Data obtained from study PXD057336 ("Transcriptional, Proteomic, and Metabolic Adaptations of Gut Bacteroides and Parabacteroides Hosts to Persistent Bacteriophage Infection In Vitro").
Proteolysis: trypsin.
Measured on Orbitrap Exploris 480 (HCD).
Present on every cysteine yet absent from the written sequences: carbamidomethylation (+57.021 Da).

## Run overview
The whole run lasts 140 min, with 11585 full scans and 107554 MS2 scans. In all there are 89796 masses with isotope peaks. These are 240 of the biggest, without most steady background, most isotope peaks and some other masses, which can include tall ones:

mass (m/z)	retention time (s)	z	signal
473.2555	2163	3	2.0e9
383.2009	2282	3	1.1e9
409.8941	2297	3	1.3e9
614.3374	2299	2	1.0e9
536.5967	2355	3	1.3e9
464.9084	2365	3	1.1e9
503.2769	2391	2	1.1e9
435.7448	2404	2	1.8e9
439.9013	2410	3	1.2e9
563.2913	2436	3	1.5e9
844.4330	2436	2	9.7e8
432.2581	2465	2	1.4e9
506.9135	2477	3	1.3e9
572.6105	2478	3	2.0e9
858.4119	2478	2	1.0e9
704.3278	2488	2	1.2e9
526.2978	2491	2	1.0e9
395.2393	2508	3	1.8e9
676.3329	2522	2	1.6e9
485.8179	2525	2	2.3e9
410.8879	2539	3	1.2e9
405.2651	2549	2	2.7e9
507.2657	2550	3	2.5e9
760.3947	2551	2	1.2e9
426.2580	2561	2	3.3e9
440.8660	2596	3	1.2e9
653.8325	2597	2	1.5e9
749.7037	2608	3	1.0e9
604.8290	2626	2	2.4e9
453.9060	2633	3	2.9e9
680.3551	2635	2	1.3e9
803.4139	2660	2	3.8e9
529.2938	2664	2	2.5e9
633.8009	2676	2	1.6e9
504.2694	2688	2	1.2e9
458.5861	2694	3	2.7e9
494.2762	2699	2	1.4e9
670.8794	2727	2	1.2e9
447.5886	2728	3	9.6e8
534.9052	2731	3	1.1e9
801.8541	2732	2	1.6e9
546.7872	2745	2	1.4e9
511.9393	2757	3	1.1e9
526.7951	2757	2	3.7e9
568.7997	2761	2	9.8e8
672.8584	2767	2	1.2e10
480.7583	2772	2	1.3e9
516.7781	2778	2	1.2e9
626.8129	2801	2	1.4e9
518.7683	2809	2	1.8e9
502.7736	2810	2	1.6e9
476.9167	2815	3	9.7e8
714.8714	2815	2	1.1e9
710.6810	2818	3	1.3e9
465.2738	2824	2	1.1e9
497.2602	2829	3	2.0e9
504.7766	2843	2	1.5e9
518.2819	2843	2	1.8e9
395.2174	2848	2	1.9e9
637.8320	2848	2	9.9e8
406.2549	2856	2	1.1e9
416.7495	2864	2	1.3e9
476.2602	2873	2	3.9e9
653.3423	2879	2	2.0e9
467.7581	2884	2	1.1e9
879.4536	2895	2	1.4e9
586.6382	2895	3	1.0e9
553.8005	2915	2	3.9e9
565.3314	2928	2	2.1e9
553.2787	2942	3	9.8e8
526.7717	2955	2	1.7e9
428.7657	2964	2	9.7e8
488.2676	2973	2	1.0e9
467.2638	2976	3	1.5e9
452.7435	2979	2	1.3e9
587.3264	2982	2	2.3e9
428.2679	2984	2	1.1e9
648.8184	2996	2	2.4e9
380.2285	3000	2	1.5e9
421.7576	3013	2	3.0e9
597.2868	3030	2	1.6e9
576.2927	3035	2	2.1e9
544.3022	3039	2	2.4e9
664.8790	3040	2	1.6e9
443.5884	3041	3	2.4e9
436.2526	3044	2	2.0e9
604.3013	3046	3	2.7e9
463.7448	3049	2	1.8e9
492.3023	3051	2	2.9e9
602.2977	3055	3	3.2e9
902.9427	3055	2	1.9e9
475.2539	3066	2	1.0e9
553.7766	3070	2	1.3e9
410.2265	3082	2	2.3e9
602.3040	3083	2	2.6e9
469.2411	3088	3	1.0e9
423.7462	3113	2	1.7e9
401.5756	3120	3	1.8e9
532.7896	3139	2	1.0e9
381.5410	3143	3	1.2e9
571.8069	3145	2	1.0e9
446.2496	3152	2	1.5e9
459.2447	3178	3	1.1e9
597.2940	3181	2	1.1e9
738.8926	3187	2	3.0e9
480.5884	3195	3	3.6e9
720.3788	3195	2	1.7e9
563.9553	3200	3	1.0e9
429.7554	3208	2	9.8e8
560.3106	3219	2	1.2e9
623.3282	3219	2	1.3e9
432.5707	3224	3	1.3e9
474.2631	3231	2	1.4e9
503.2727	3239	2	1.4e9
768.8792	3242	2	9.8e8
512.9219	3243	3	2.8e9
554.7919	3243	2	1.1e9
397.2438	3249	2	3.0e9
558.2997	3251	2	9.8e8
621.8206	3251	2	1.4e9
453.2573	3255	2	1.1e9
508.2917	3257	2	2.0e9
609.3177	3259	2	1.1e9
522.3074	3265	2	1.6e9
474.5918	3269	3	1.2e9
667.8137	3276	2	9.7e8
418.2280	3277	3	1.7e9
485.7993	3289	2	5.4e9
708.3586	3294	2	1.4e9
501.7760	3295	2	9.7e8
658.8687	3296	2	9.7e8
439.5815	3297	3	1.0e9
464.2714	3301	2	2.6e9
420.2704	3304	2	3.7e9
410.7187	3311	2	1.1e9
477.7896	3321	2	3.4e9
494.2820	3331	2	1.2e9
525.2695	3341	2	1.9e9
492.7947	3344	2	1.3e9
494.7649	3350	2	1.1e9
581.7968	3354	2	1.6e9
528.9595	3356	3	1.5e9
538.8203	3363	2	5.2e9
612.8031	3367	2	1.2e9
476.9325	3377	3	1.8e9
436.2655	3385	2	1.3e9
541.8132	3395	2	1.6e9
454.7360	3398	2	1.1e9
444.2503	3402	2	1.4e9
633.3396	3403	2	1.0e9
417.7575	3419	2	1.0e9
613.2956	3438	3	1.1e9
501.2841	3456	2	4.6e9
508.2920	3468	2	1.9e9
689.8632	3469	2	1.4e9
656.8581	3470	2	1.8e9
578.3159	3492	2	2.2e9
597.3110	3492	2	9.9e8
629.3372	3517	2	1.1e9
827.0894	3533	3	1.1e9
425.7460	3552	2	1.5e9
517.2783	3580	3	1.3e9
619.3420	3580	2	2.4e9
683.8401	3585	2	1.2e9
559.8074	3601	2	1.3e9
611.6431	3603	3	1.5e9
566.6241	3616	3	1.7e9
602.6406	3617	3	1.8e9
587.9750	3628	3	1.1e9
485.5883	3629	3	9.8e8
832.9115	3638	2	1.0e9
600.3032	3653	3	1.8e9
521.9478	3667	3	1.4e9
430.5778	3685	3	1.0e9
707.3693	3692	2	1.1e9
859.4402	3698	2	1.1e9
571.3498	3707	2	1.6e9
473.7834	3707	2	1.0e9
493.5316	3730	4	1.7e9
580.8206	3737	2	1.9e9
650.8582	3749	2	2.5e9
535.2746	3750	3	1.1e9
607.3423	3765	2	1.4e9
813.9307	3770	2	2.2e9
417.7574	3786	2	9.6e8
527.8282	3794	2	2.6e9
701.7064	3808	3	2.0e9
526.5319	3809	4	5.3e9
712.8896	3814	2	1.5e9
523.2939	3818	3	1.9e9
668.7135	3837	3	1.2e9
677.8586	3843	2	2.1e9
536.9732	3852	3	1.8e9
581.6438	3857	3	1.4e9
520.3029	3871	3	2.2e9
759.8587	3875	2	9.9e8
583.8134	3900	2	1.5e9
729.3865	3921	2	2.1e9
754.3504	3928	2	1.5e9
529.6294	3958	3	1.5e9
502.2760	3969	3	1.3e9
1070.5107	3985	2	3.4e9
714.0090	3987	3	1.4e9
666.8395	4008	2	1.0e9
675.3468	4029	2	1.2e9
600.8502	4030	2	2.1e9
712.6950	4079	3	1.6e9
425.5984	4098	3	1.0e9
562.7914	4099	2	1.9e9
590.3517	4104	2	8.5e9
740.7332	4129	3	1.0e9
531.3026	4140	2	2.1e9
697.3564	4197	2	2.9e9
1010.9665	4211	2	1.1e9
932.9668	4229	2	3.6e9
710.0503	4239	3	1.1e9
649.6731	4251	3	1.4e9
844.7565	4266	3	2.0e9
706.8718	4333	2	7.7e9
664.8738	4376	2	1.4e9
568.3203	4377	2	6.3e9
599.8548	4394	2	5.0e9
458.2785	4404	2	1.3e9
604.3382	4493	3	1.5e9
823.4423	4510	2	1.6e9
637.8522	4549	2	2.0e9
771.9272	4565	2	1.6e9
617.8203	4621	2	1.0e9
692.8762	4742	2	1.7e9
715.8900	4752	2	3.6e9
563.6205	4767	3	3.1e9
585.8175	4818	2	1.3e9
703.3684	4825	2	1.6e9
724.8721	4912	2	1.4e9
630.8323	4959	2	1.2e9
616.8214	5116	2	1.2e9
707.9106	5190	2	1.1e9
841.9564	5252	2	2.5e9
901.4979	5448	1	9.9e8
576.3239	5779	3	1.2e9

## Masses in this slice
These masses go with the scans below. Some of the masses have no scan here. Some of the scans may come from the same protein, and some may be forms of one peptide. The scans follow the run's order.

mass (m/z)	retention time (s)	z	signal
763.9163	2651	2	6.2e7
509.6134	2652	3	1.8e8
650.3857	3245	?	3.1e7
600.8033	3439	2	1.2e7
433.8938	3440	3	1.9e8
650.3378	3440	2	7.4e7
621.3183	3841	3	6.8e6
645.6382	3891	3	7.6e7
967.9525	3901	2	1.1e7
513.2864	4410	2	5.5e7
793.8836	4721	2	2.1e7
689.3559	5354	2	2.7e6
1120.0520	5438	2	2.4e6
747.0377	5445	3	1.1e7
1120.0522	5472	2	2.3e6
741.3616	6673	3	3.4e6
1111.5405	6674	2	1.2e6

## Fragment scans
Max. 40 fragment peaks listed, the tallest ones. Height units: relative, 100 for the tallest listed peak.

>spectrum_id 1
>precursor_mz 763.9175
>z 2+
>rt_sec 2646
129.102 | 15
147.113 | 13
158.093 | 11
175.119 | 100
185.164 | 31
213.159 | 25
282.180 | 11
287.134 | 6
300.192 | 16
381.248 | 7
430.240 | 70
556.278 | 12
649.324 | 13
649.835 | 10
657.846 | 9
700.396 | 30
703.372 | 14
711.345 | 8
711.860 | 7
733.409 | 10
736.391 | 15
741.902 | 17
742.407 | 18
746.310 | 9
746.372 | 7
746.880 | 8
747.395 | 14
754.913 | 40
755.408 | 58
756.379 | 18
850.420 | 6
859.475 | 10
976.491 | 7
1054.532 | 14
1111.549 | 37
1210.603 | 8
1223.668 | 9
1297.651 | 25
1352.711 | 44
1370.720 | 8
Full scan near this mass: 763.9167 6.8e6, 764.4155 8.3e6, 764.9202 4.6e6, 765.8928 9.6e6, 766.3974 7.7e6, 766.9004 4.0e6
Fragment matches: 175.119 (y1 +R), 703.372 (y6), 859.475 (y7 +R), 430.240 (y7²⁺), 657.846 (y12²⁺), 213.159 (b2 +IV), 300.192 (b3 +S), 1223.668 (b12), 1352.711 (b13 +E), 158.093 (y1-NH3), 287.134 (y2-NH3), 1054.532 (y9-NH3), 1111.549 (y10-NH3), 556.278 (y10-NH3²⁺), 1210.603 (y11-NH3), 1297.651 (y12-NH3), 649.324 (y12-NH3²⁺), 282.180 (b3-H2O), 381.248 (b4-H2O), 185.164 (a2), 754.913 (parent-H2O²⁺), 755.408 (parent-NH3²⁺)
Best hit: IVSVGPDRGQTIER (prob. 90%)
Protein: Adenylosuccinate synthetase (purA, A0A139LUE7, Bacteroides intestinalis)

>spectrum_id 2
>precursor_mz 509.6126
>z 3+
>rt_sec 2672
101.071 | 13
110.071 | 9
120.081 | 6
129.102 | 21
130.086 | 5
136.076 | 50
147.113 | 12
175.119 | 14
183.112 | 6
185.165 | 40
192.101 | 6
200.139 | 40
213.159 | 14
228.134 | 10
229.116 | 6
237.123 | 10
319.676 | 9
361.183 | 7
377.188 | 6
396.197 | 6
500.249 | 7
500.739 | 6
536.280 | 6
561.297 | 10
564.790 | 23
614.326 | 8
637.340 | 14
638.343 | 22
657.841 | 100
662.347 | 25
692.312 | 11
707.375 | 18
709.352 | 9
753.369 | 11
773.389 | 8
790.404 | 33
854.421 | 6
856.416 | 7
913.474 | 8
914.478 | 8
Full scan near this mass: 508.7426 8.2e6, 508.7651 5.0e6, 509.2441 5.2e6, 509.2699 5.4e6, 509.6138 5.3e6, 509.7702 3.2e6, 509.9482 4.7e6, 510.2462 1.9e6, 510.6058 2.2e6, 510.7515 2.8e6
The same neutral mass as scan 1, in a different charge state and at about the same time. Shared peaks include that scan's b2, y1 and y12²⁺.
Fragment matches: 175.119 (y1 +R), 536.280 (y9²⁺), 564.790 (y10²⁺ +G), 614.326 (y11²⁺ +V), 657.841 (y12²⁺ +S), 707.375 (y13²⁺ +V), 213.159 (b2 +IV), 185.165 (a2), 101.071 (imm(Q))
Best hit: IVSVGPDRGQTIER (prob. 90%)
Protein: Adenylosuccinate synthetase (purA, A0A139LUE7, Bacteroides intestinalis)
Apparently also in the isolation window: NLQTSLGER, charge 2, m/z 509.27; its peaks: 228.134 (b2), 361.183 (y3), 561.297 (y5), 662.347 (y6), 790.404 (y7)

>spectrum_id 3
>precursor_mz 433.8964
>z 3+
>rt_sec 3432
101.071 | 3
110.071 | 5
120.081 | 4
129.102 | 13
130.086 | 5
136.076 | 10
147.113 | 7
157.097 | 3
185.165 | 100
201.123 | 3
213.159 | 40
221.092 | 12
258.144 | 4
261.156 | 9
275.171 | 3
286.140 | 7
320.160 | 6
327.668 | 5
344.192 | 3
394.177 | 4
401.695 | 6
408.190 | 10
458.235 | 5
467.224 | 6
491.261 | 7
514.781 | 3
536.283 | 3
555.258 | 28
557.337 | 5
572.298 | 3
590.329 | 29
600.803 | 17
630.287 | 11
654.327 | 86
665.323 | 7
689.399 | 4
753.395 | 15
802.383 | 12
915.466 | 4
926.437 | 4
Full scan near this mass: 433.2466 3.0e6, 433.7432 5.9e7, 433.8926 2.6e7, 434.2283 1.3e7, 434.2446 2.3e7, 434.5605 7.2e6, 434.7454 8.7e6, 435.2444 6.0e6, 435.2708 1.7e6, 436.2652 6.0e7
Fragment matches: 147.113 (y1 +K), 275.171 (y2 +Q), 665.323 (y5 +NFE), 802.383 (y6 +H), 401.695 (y6²⁺), 915.466 (y7 +L), 458.235 (y7²⁺), 514.781 (y8²⁺ +I), 572.298 (y9²⁺ +D), 600.803 (y10²⁺ +G), 157.097 (b2 +VG), 130.086 (y1-NH3), 258.144 (y2-NH3), 129.102 (a2), 101.071 (imm(Q)), 110.071 (imm(H)), 120.081 (imm(F))
Best hit: VGDILHNFEQK (prob. 99%)
Protein: Adenylosuccinate synthetase (purA, A0A139LUE7, Bacteroides intestinalis)
Apparently also in the isolation window: LVVFM(+15.99)NK, charge 2, m/z 433.74; its peaks: 213.159 (b2), 261.156 (y2), 408.190 (y3), 555.258 (y4), 654.327 (y5), 753.395 (y6)

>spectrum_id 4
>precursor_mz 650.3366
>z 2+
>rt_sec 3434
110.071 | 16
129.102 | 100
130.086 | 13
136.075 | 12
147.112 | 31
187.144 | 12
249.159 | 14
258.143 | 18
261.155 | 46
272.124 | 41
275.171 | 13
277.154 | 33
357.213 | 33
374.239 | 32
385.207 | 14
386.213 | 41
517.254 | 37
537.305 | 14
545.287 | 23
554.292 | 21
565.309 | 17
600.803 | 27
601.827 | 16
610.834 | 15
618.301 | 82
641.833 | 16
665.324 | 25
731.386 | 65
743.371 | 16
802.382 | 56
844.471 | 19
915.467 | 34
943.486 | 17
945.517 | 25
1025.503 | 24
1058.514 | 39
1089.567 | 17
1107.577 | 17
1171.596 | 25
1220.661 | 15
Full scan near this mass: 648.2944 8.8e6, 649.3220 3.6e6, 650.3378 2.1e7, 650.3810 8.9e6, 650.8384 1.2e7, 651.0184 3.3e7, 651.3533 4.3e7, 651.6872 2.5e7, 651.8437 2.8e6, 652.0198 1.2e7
Same neutral mass as scan 3, in a different charge state and at about the same time. Recurring here: that scan's y1, y2, y5, y6, y7 and y10²⁺.
Fragment matches: 147.112 (y1 +K), 275.171 (y2 +Q), 665.324 (y5 +NFE), 802.382 (y6 +H), 915.467 (y7 +L), 600.803 (y10²⁺ +GDI), 272.124 (b3 +VGD), 385.207 (b4 +I), 1025.503 (b9), 130.086 (y1-NH3), 258.143 (y2-NH3), 731.386 (b7-H2O), 129.102 (a2), 110.071 (imm(H))
Best hit: VGDILHNFEQK (prob. 99%)
Protein: Adenylosuccinate synthetase (purA, A0A139LUE7, Bacteroides intestinalis)
Apparently also in the isolation window: LKDAHPGSTVTILTMGPGR, charge 3, m/z 651.02; its peaks: 357.213 (b3), 386.213 (y4), 517.254 (y5), 565.309 (b5), 618.301 (y6), 844.471 (y8), 945.517 (y9), 1107.577 (b11), 1220.661 (b12)

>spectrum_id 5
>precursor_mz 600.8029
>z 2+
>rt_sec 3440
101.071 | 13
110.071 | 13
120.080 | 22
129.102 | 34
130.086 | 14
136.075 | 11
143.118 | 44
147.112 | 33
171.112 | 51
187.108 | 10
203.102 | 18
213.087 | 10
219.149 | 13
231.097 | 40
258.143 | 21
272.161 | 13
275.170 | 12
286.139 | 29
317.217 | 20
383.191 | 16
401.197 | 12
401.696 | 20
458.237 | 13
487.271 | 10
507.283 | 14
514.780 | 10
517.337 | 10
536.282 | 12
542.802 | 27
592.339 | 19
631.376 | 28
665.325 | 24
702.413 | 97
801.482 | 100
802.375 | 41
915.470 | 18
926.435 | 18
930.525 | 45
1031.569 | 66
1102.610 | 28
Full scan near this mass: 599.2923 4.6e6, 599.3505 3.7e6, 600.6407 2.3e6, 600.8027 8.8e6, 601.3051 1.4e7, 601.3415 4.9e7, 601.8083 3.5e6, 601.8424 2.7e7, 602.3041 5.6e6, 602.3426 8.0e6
Relative to scan 4, the neutral mass is about 99.07 Da lighter. The two peak together, so the shorter may have broken off the longer in the ion source. Shared peaks include scan 4's y1, y2, y5 and y7. Shifted by that mass: scan 4's b4 to 286.139 (b3 here), b9 to 926.435 (b8 here).
Fragment matches: 147.112 (y1 +K), 275.170 (y2 +Q), 665.325 (y5 +NFE), 401.696 (y6²⁺ +H), 915.470 (y7 +L), 458.237 (y7²⁺), 514.780 (y8²⁺ +I), 286.139 (b3 +GDI), 536.282 (b5 +LH), 926.435 (b8 +NFE), 129.102 (y1-H2O), 130.086 (y1-NH3), 258.143 (a3), 101.071 (imm(Q)), 110.071 (imm(H)), 120.080 (imm(F))
Best hit: GDILHNFEQK (prob. 99%)
Protein: Adenylosuccinate synthetase (purA, A0A139LUE7, Bacteroides intestinalis)

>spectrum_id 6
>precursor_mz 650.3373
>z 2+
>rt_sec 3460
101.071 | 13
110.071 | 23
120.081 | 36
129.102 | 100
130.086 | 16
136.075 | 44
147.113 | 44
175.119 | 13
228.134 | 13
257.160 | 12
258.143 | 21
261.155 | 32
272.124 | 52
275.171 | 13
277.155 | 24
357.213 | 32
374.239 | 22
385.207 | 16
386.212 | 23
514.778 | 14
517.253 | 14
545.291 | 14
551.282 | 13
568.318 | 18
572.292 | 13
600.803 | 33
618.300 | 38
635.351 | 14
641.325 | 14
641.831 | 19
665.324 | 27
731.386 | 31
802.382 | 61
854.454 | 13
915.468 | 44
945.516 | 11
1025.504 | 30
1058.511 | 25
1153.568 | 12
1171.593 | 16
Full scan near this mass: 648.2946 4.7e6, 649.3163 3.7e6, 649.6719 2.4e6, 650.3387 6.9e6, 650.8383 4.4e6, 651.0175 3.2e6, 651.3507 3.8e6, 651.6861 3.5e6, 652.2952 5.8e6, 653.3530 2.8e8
Same precursor as scan 4 and at about the same time. Shared peaks include that scan's b4, b9, y1, y2, y5, y6, y7 and y10²⁺.
Fragment matches: 147.113 (y1 +K), 275.171 (y2 +Q), 551.282 (y4 +FE), 665.324 (y5 +N), 802.382 (y6 +H), 915.468 (y7 +L), 514.778 (y8²⁺ +I), 572.292 (y9²⁺ +D), 600.803 (y10²⁺ +G), 272.124 (b3 +VGD), 385.207 (b4 +I), 635.351 (b6 +LH), 1025.504 (b9 +NFE), 1153.568 (b10 +Q), 130.086 (y1-NH3), 257.160 (y2-H2O), 258.143 (y2-NH3), 731.386 (b7-H2O), 129.102 (a2), 641.325 (parent-H2O²⁺), 101.071 (imm(Q)), 110.071 (imm(H)), 120.081 (imm(F)), 641.831 (parent-H2O²⁺ M+1)
Best hit: VGDILHNFEQK (prob. 99%)
Protein: Adenylosuccinate synthetase (purA, A0A139LUE7, Bacteroides intestinalis)
Apparently also in the isolation window: LKDAHPGSTVTILTMGPGR, charge 3, m/z 651.02; its peaks: 175.119 (y1), 357.213 (b3), 386.212 (y4), 517.253 (y5), 618.300 (y6), 945.516 (y9)

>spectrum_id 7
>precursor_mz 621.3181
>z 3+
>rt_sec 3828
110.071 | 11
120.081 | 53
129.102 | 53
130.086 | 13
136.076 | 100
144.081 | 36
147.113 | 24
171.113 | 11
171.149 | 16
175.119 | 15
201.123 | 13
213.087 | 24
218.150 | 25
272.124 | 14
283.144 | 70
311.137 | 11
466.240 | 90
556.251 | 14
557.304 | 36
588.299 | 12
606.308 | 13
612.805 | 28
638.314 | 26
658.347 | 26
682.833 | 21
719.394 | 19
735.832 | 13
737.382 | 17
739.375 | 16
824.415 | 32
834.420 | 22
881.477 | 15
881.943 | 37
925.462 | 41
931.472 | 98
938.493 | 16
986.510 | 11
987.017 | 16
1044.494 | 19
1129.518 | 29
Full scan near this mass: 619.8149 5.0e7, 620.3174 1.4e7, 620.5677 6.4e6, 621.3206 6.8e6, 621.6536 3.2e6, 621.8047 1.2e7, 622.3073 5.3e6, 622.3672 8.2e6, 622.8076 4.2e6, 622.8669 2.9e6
Relative to scan 3, this peptide measures about 562.27 Da heavier. Recurring here: that scan's y1. Moved by the same mass, divided by the ion's charge: that scan's y6²⁺ to 682.833 (y11²⁺ here), y7²⁺ to 739.375 (y12²⁺ here), y10²⁺ to 881.943 (y15²⁺ here).
Fragment matches: 147.113 (y1 +K), 218.150 (y2 +A), 682.833 (y11²⁺), 739.375 (y12²⁺ +L), 881.943 (y15²⁺ +GDI), 588.299 (y15³⁺), 272.124 (b3 +VGD), 130.086 (y1-NH3), 201.123 (y2-NH3), 129.102 (a2), 931.472 (parent²⁺), 110.071 (imm(H)), 120.081 (imm(F)), 136.076 (imm(Y))
Best hit: VGDILHNFEQKYAEAK (prob. 90%)
Protein: Adenylosuccinate synthetase (purA, A0A139LUE7, Bacteroides intestinalis)
Apparently also in the isolation window: IGM(+15.99)TSVFSAEGK, charge 2, m/z 621.80; its peaks: 171.113 (b2), 638.314 (y6), 737.382 (y7), 824.415 (y8), 925.462 (y9), 1129.518 (y11)

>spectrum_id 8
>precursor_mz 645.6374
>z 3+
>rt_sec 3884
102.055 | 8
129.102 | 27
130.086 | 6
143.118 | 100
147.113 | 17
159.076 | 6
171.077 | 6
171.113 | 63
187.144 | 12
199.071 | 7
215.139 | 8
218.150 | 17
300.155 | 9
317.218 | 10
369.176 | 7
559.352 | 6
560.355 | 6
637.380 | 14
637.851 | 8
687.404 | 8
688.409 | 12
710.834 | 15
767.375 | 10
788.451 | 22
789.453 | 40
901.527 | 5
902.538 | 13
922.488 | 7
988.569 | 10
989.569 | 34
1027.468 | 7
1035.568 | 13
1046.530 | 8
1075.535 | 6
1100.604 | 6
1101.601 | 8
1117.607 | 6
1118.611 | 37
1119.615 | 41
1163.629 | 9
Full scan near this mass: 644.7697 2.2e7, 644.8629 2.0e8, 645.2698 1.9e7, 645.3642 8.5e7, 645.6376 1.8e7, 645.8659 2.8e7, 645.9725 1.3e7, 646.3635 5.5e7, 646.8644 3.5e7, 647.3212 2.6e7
Fragment matches: 710.834 (y13²⁺), 767.375 (y14²⁺ +I), 159.076 (b2 +TG), 102.055 (imm(E))
Best hit: TGDQICTLGHEFGSVTGR (prob. 60%)
Protein: Adenylosuccinate synthetase (purA, A0A139LUE7, Bacteroides intestinalis), if the peptide is right
Apparently also in the isolation window: AVESLTQELVAK, charge 2, m/z 644.36; its peaks: 147.113 (y1), 171.113 (b2), 218.150 (y2), 300.155 (b3), 317.218 (y3), 687.404 (y6), 788.451 (y7), 988.569 (y9), 1117.607 (y10)

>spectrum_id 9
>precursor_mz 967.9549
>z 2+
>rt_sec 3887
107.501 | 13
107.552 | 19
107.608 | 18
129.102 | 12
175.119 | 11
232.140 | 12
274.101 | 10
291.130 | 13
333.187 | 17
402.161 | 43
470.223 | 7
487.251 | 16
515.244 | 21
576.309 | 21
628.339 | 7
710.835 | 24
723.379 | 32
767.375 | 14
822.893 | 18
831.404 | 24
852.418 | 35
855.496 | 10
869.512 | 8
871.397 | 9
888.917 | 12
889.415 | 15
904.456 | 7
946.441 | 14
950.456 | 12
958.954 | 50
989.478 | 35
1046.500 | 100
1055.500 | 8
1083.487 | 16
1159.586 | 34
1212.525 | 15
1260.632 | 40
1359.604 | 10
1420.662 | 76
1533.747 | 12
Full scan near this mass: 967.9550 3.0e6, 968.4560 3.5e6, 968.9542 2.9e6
Fragment matches: 175.119 (y1 +R), 232.140 (y2 +G), 333.187 (y3 +T), 576.309 (y6 +GSV), 723.379 (y7 +F), 852.418 (y8 +E), 989.478 (y9 +H), 1046.500 (y10 +G), 1159.586 (y11 +L), 1260.632 (y12 +T), 1420.662 (y13 +C), 710.835 (y13²⁺), 1533.747 (y14 +I), 767.375 (y14²⁺), 831.404 (y15²⁺ +Q), 888.917 (y16²⁺ +D), 274.101 (b3 +TGD), 402.161 (b4 +Q), 515.244 (b5 +I), 889.415 (b8 +CTL), 1083.487 (b10 +GH), 1212.525 (b11 +E), 1359.604 (b12 +F), 822.893 (y15-NH3²⁺), 871.397 (b8-H2O), 487.251 (a5), 958.954 (parent-H2O²⁺)
Best hit: TGDQICTLGHEFGSVTGR (prob. 99%)
Protein: Adenylosuccinate synthetase (purA, A0A139LUE7, Bacteroides intestinalis)

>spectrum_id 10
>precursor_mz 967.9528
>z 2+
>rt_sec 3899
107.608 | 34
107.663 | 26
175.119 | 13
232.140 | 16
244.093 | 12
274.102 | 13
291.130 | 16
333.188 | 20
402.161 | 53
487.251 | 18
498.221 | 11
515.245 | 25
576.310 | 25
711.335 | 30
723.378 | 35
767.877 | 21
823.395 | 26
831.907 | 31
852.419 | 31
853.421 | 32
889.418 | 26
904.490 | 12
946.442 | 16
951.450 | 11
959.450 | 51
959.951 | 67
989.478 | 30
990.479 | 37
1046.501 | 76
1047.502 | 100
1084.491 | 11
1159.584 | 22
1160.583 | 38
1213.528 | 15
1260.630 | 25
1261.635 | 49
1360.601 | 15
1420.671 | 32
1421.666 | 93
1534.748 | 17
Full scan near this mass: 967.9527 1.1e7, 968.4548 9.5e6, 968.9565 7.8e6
The same precursor as scan 9 and at about the same time. Recurring here: that scan's y6, y7, y8, y9, y10, y11, y12 and y13.
Fragment matches: 175.119 (y1 +R), 232.140 (y2 +G), 333.188 (y3 +T), 576.310 (y6 +GSV), 723.378 (y7 +F), 852.419 (y8 +E), 989.478 (y9 +H), 1046.501 (y10 +G), 1159.584 (y11 +L), 1260.630 (y12 +T), 1420.671 (y13 +C), 274.102 (b3 +TGD), 402.161 (b4 +Q), 515.245 (b5 +I), 498.221 (b5-NH3), 487.251 (a5), 244.093 (int. DQ), 853.421 (y8 M+1), 990.479 (y9 M+1)
Best hit: TGDQICTLGHEFGSVTGR (prob. 99%)
Protein: Adenylosuccinate synthetase (purA, A0A139LUE7, Bacteroides intestinalis)

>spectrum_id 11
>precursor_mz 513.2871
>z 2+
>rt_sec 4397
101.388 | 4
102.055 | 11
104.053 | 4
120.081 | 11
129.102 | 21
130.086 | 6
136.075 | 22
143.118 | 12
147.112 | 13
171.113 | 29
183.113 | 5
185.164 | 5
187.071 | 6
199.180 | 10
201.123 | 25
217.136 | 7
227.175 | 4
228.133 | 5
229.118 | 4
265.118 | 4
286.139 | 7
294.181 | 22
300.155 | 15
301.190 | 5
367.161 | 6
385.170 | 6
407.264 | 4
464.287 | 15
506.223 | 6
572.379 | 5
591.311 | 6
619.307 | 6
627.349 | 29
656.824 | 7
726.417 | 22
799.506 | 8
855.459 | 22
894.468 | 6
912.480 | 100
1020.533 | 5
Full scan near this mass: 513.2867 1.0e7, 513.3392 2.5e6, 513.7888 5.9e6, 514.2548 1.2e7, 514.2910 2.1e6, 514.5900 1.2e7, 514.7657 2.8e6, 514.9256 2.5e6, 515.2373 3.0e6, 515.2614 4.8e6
Fragment matches: 147.112 (y1 +K), 294.181 (y2 +F), 407.264 (y3 +I), 464.287 (y4 +G), 627.349 (y5 +Y), 726.417 (y6 +V), 855.459 (y7 +E), 912.480 (y8 +G), 171.113 (b2 +IG), 300.155 (b3 +E), 619.307 (b6 +VYG), 129.102 (y1-H2O), 130.086 (y1-NH3), 894.468 (y8-H2O), 143.118 (a2), 591.311 (a6), 187.071 (int. GE), 201.123 (int. EV-CO), 229.118 (int. EV), 286.139 (int. GEV), 102.055 (imm(E)), 120.081 (imm(F)), 136.075 (imm(Y))
Best hit: IGEVYGIFK (prob. 99%)
Protein: Adenylosuccinate synthetase (purA, A0A139LUE7, Bacteroides intestinalis)

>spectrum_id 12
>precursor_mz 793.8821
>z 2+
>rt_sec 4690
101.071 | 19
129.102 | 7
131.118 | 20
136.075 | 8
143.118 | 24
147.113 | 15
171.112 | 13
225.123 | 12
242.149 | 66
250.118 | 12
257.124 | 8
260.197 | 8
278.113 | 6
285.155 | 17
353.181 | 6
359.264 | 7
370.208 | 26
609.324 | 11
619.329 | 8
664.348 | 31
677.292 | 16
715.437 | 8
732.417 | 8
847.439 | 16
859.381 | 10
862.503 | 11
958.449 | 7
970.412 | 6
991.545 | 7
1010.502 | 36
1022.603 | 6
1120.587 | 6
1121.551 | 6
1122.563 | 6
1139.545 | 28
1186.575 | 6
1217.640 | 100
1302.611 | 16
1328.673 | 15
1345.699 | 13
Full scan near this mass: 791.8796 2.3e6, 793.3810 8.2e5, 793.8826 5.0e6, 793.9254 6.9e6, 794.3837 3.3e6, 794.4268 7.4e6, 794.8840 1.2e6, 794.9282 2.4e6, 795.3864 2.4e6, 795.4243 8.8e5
Fragment matches: 147.113 (y1 +K), 619.329 (y5), 732.417 (y6 +L), 847.439 (y7 +D), 1010.502 (y8 +Y), 1139.545 (y9 +E), 1302.611 (y10 +Y), 171.112 (b2 +GL), 285.155 (b3 +N), 129.102 (y1-H2O), 143.118 (a2), 136.075 (imm(Y))
Best hit: GLNYEYDLTEIEK (prob. 98%)
Protein: Adenylosuccinate synthetase (purA, A0A139LUE7, Bacteroides intestinalis)
Apparently also in the isolation window: LQQPEEFENIVIK, charge 2, m/z 793.92; its peaks: 242.149 (b2), 260.197 (y2), 359.264 (y3), 370.208 (b3), 715.437 (y6), 862.503 (y7), 991.545 (y8), 1120.587 (y9), 1217.640 (y10), 1345.699 (y11)

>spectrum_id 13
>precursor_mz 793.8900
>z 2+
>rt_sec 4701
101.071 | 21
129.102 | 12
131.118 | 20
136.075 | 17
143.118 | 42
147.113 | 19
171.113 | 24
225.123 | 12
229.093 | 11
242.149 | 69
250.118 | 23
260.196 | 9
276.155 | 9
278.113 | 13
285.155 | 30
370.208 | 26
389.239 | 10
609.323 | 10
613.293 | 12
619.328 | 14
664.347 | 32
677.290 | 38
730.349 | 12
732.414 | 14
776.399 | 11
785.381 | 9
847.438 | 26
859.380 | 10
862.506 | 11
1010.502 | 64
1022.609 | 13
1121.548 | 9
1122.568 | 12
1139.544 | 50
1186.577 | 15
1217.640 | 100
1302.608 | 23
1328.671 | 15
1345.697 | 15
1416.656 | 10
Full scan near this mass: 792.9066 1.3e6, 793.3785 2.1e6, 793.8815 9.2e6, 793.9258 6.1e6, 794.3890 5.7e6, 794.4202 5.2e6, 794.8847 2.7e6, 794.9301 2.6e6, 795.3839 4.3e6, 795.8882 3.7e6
Same precursor as scan 12 and at about the same time. Shared peaks include scan 12's b3, y1, y5, y6, y7, y8, y9 and y10.
Fragment matches: 147.113 (y1 +K), 276.155 (y2 +E), 389.239 (y3 +I), 619.328 (y5 +TE), 732.414 (y6 +L), 847.438 (y7 +D), 1010.502 (y8 +Y), 1139.544 (y9 +E), 1302.608 (y10 +Y), 1416.656 (y11 +N), 171.113 (b2 +GL), 285.155 (b3 +N), 129.102 (y1-H2O), 143.118 (a2), 250.118 (int. NY-CO), 278.113 (int. NY), 136.075 (imm(Y))
Best hit: GLNYEYDLTEIEK (prob. 90%)
Protein: Adenylosuccinate synthetase (purA, A0A139LUE7, Bacteroides intestinalis)
Apparently also in the isolation window: LQQPEEFENIVIK, charge 2, m/z 793.92; its peaks: 242.149 (b2), 260.196 (y2), 370.208 (b3), 862.506 (y7), 1217.640 (y10), 1345.697 (y11)

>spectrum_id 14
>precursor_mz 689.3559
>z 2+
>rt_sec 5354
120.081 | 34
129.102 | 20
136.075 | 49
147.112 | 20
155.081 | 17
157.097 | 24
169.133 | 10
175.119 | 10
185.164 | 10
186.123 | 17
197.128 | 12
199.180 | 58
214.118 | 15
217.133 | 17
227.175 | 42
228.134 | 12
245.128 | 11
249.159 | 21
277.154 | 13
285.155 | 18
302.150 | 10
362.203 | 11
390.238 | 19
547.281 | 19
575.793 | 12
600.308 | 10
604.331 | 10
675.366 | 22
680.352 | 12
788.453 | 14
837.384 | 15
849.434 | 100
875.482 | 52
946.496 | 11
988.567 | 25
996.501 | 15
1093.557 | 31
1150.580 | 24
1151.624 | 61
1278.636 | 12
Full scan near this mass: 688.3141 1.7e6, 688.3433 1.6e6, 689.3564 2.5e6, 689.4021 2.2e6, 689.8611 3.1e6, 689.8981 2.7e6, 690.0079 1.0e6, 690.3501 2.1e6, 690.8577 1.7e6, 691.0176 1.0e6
Fragment matches: 147.112 (y1 +K), 849.434 (y7), 996.501 (y8 +F), 1093.557 (y9 +P), 547.281 (y9²⁺), 1150.580 (y10 +G), 575.793 (y10²⁺), 1278.636 (y12 +GA), 157.097 (b2 +VG), 228.134 (b3 +A), 285.155 (b4 +G), 129.102 (a2), 680.352 (parent-H2O²⁺), 302.150 (int. GPF), 120.081 (imm(F))
Best hit: VGAGPFPTELFDK (prob. 99%)
Protein: Adenylosuccinate synthetase (purA, A0A139LUE7, Bacteroides intestinalis)
Apparently also in the isolation window: IIYLSLAEINTK, charge 2, m/z 689.40; its peaks: 227.175 (b2), 362.203 (y3), 390.238 (b3), 604.331 (y5), 675.366 (y6), 788.453 (y7), 875.482 (y8), 988.567 (y9), 1151.624 (y10)

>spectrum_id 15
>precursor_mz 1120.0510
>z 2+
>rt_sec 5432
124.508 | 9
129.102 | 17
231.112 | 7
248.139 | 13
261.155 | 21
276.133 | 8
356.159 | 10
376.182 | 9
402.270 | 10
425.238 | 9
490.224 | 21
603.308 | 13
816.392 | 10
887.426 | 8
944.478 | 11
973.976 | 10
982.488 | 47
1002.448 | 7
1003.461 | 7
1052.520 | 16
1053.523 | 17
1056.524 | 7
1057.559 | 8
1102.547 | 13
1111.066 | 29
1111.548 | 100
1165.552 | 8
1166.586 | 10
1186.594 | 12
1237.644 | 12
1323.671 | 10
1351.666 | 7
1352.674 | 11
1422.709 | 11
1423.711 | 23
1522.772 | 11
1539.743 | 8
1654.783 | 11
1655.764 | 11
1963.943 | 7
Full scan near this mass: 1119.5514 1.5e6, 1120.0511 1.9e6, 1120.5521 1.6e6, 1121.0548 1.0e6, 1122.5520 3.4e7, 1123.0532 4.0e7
Fragment matches: 261.155 (y2 +NK), 376.182 (y3 +D), 490.224 (y4 +N), 603.308 (y5 +L), 944.478 (y8 +NNL), 1057.559 (y9 +I), 1186.594 (y10 +E), 1323.671 (y11 +H), 1539.743 (y13 +SE), 982.488 (y17²⁺), 276.133 (b2 +QF), 129.102 (y1-H2O), 973.976 (y17-NH3²⁺), 356.159 (b3-NH3), 248.139 (a2), 425.238 (int. PLVD)
Best hit: QFPLVDSEHEINNLLNDNK (prob. 99%)
Protein: Adenylosuccinate synthetase (purA, A0A139LUE7, Bacteroides intestinalis)
Apparently also in the isolation window: MKAEEQVADAISYDDAVAALK, charge 2, m/z 1119.55; its peaks: 402.270 (y4), 816.392 (b7), 887.426 (b8), 1002.448 (b9), 1052.520 (y10), 1351.666 (y13), 1422.709 (y14)

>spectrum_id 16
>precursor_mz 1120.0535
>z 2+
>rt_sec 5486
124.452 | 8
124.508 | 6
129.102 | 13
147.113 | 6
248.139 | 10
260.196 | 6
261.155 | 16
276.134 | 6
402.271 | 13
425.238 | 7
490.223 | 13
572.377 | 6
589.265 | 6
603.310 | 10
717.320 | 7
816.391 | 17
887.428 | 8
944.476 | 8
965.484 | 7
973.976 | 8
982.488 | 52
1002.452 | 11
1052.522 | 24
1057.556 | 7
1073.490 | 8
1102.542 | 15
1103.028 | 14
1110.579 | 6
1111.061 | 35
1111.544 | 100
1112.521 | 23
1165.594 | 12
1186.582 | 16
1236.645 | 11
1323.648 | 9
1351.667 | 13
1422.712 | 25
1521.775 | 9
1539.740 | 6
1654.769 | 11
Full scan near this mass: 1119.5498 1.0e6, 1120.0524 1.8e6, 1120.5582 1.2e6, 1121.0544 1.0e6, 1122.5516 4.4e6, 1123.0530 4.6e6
Same precursor as scan 15. The peaks in common include scan 15's y2, y4, y5, y8, y9, y11, y13 and y17²⁺.
Fragment matches: 147.113 (y1 +K), 261.155 (y2 +N), 490.223 (y4 +ND), 603.310 (y5 +L), 944.476 (y8 +NNL), 1057.556 (y9 +I), 1323.648 (y11 +HE), 1539.740 (y13 +SE), 1654.769 (y14 +D), 982.488 (y17²⁺ +PLV), 276.134 (b2 +QF), 129.102 (y1-H2O), 973.976 (y17-NH3²⁺), 248.139 (a2), 1111.061 (parent-H2O²⁺), 1111.544 (parent-NH3²⁺), 425.238 (int. PLVD)
Best hit: QFPLVDSEHEINNLLNDNK (prob. 99%)
Protein: Adenylosuccinate synthetase (purA, A0A139LUE7, Bacteroides intestinalis)
Apparently also in the isolation window: MKAEEQVADAISYDDAVAALK, charge 2, m/z 1119.55; its peaks: 260.196 (y2), 402.271 (y4), 572.377 (y6), 589.265 (b5), 717.320 (b6), 816.391 (b7), 887.428 (b8), 1002.452 (b9), 1052.522 (y10), 1073.490 (b10), 1186.582 (b11), 1236.645 (y12), 1351.667 (y13), 1422.712 (y14), 1521.775 (y15)

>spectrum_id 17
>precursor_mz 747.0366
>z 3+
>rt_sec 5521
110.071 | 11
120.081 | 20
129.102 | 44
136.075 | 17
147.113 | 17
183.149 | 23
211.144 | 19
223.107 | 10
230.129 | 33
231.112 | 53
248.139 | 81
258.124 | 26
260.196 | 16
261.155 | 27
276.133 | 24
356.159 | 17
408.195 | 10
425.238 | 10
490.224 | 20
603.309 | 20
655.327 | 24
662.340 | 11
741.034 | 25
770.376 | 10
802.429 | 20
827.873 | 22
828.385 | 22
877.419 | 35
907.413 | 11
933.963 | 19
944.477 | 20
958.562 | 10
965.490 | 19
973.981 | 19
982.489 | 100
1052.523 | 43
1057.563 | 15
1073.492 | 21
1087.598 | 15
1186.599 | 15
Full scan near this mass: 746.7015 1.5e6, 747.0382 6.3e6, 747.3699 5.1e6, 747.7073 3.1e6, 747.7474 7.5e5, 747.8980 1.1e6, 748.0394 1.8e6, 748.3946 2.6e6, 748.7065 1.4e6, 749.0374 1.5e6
Same neutral mass as scan 15, at another charge. The peaks in common include scan 15's b2, y2, y4, y5, y8, y9, y10 and y17²⁺.
Fragment matches: 147.113 (y1 +K), 261.155 (y2 +N), 490.224 (y4 +ND), 603.309 (y5 +L), 944.477 (y8 +NNL), 1057.563 (y9 +I), 1186.599 (y10 +E), 662.340 (y11²⁺ +H), 770.376 (y13²⁺ +SE), 877.419 (y15²⁺ +VD), 933.963 (y16²⁺ +L), 982.489 (y17²⁺ +P), 655.327 (y17³⁺), 276.133 (b2 +QF), 129.102 (y1-H2O), 973.981 (y17-NH3²⁺), 258.124 (b2-H2O), 356.159 (b3-NH3), 248.139 (a2), 741.034 (parent-H2O³⁺), 183.149 (int. PL-CO), 211.144 (int. PL), 425.238 (int. PLVD), 110.071 (imm(H)), 120.081 (imm(F))
Best hit: QFPLVDSEHEINNLLNDNK (prob. 99%)
Protein: Adenylosuccinate synthetase (purA, A0A139LUE7, Bacteroides intestinalis)
Apparently also in the isolation window: MKAEEQVADAISYDDAVAALK, charge 3, m/z 746.70; its peaks: 260.196 (y2), 802.429 (y8), 965.490 (y9), 1052.523 (y10), 1073.492 (b10)

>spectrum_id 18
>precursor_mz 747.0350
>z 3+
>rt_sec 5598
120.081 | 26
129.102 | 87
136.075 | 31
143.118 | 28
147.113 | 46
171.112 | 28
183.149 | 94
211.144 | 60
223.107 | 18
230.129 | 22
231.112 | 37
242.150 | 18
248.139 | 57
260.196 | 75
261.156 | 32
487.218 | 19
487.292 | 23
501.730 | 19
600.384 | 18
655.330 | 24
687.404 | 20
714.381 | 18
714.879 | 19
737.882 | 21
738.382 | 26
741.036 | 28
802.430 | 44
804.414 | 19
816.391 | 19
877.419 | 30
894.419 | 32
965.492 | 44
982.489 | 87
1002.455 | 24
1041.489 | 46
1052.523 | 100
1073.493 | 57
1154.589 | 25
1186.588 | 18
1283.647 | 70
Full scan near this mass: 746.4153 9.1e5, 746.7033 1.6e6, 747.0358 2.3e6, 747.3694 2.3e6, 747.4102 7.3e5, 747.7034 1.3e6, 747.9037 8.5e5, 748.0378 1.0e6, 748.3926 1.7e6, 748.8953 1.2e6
Fragment matches: 147.113 (y1 +K), 260.196 (y2 +L), 687.404 (y7), 802.430 (y8 +D), 965.492 (y9 +Y), 1052.523 (y10 +S), 816.391 (b7), 1002.455 (b9 +AD), 501.730 (b9²⁺), 1073.493 (b10 +A), 129.102 (y1-H2O), 242.150 (int. AVA), 136.075 (imm(Y))
Best hit: MKAEEQVADAISYDDAVAALK selected as M+1 (prob. 90%)
Protein: DUF4251 domain-containing protein (DWX27_19360, A0A415A0K7, Bacteroides intestinalis)

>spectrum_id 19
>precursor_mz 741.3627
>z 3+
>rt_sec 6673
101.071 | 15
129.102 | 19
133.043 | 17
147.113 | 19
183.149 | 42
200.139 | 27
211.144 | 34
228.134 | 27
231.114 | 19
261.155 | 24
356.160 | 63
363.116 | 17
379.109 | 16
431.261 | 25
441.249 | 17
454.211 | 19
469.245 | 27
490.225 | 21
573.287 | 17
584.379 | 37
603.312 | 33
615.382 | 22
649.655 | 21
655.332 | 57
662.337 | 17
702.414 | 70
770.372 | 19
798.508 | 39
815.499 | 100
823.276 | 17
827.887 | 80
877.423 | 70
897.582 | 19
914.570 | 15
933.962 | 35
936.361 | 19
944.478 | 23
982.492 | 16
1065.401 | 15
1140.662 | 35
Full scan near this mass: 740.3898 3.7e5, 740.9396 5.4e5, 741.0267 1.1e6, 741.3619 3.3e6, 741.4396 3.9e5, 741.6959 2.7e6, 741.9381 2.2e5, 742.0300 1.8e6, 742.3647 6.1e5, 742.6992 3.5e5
Compared with scan 15, this peptide measures about 17.02 Da lighter. Recurring here: that scan's y2, y4, y5, y8 and y17²⁺.
Fragment matches: 147.113 (y1 +K), 261.155 (y2 +N), 490.225 (y4 +ND), 603.312 (y5 +L), 944.478 (y8 +NNL), 662.337 (y11²⁺ +HEI), 827.887 (y14²⁺ +DSE), 877.423 (y15²⁺ +V), 933.962 (y16²⁺ +L), 982.492 (y17²⁺ +P), 655.332 (y17³⁺), 356.160 (b3 +(-17.03)-QFP), 469.245 (b4 +L), 770.372 (b7 +VDS), 129.102 (y1-H2O), 231.114 (a2), 441.249 (a4), 101.071 (imm(Q))
Best hit: (-17.03)-QFPLVDSEHEINNLLNDNK (prob. 99%)
Protein: Adenylosuccinate synthetase (purA, A0A139LUE7, Bacteroides intestinalis)
Apparently also in the isolation window: M(+15.99)ACPDMTLEQNVLSALGQVK, charge 3, m/z 741.03; its peaks: 379.109 (b3), 431.261 (y4), 615.382 (y6), 702.414 (y7), 815.499 (y8), 823.276 (b7), 914.570 (y9), 936.361 (b8), 1065.401 (b9)

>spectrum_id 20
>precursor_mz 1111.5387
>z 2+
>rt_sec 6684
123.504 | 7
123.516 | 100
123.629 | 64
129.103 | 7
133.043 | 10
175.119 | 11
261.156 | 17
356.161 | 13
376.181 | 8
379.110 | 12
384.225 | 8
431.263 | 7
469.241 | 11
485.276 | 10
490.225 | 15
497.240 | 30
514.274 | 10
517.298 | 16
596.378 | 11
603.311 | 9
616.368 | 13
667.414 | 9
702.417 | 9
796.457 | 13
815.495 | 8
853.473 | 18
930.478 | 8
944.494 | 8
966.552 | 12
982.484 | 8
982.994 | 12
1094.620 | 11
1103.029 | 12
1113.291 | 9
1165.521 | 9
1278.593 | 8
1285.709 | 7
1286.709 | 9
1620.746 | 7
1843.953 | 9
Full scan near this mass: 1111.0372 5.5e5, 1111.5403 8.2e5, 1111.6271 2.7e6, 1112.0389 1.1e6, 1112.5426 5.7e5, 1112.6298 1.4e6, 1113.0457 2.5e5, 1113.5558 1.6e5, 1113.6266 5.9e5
Same neutral mass as scan 19, at another charge and at about the same time. Recurring here: scan 19's b3, b4, y2, y4, y5, y8 and y17²⁺.
Fragment matches: 261.156 (y2 +NK), 376.181 (y3 +D), 490.225 (y4 +N), 603.311 (y5 +L), 944.494 (y8 +NNL), 982.484 (y17²⁺), 356.161 (b3 +(-17.03)-QFP), 469.241 (b4 +L), 1165.521 (b10), 1278.593 (b11 +I), 129.103 (y1-H2O), 1103.029 (parent-NH3²⁺)
Best hit: (-17.03)-QFPLVDSEHEINNLLNDNK (prob. 99%)
Protein: Adenylosuccinate synthetase (purA, A0A139LUE7, Bacteroides intestinalis)
Apparently also in the isolation window: M(+15.99)ACPDMTLEQNVLSALGQVK, charge 2, m/z 1111.04; its peaks: 379.110 (b3), 431.263 (y4), 702.417 (y7), 815.495 (y8), 1285.709 (y12)

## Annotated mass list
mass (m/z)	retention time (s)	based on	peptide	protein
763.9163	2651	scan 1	IVSVGPDRGQTIER	purA
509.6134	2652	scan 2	IVSVGPDRGQTIER	purA
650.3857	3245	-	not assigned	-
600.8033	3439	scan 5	GDILHNFEQK	purA
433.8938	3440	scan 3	VGDILHNFEQK	purA
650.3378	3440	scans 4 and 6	VGDILHNFEQK	purA
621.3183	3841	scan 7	VGDILHNFEQKYAEAK	purA
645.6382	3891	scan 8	TGDQICTLGHEFGSVTGR (uncertain)	purA, if the peptide is right
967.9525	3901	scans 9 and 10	TGDQICTLGHEFGSVTGR	purA
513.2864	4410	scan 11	IGEVYGIFK	purA
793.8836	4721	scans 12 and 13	GLNYEYDLTEIEK	purA
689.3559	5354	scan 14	VGAGPFPTELFDK	purA
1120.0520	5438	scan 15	QFPLVDSEHEINNLLNDNK	purA
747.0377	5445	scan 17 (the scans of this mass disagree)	QFPLVDSEHEINNLLNDNK	purA
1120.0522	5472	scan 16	QFPLVDSEHEINNLLNDNK	purA
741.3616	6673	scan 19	(-17.03)-QFPLVDSEHEINNLLNDNK	purA
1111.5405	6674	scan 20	(-17.03)-QFPLVDSEHEINNLLNDNK	purA

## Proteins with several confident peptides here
- Scans 1, 2, 3, 4, 5, 6, 7, 9, 10, 11, 12, 13, 14, 15, 16, 17, 19 and 20: 9 peptides of Adenylosuccinate synthetase (purA, A0A139LUE7, Bacteroides intestinalis). These scans cover residues 148-163, 172-184, 195-213, 256-264, 270-300 and 406-419 of its 423 residues. Scan 8 may belong here too.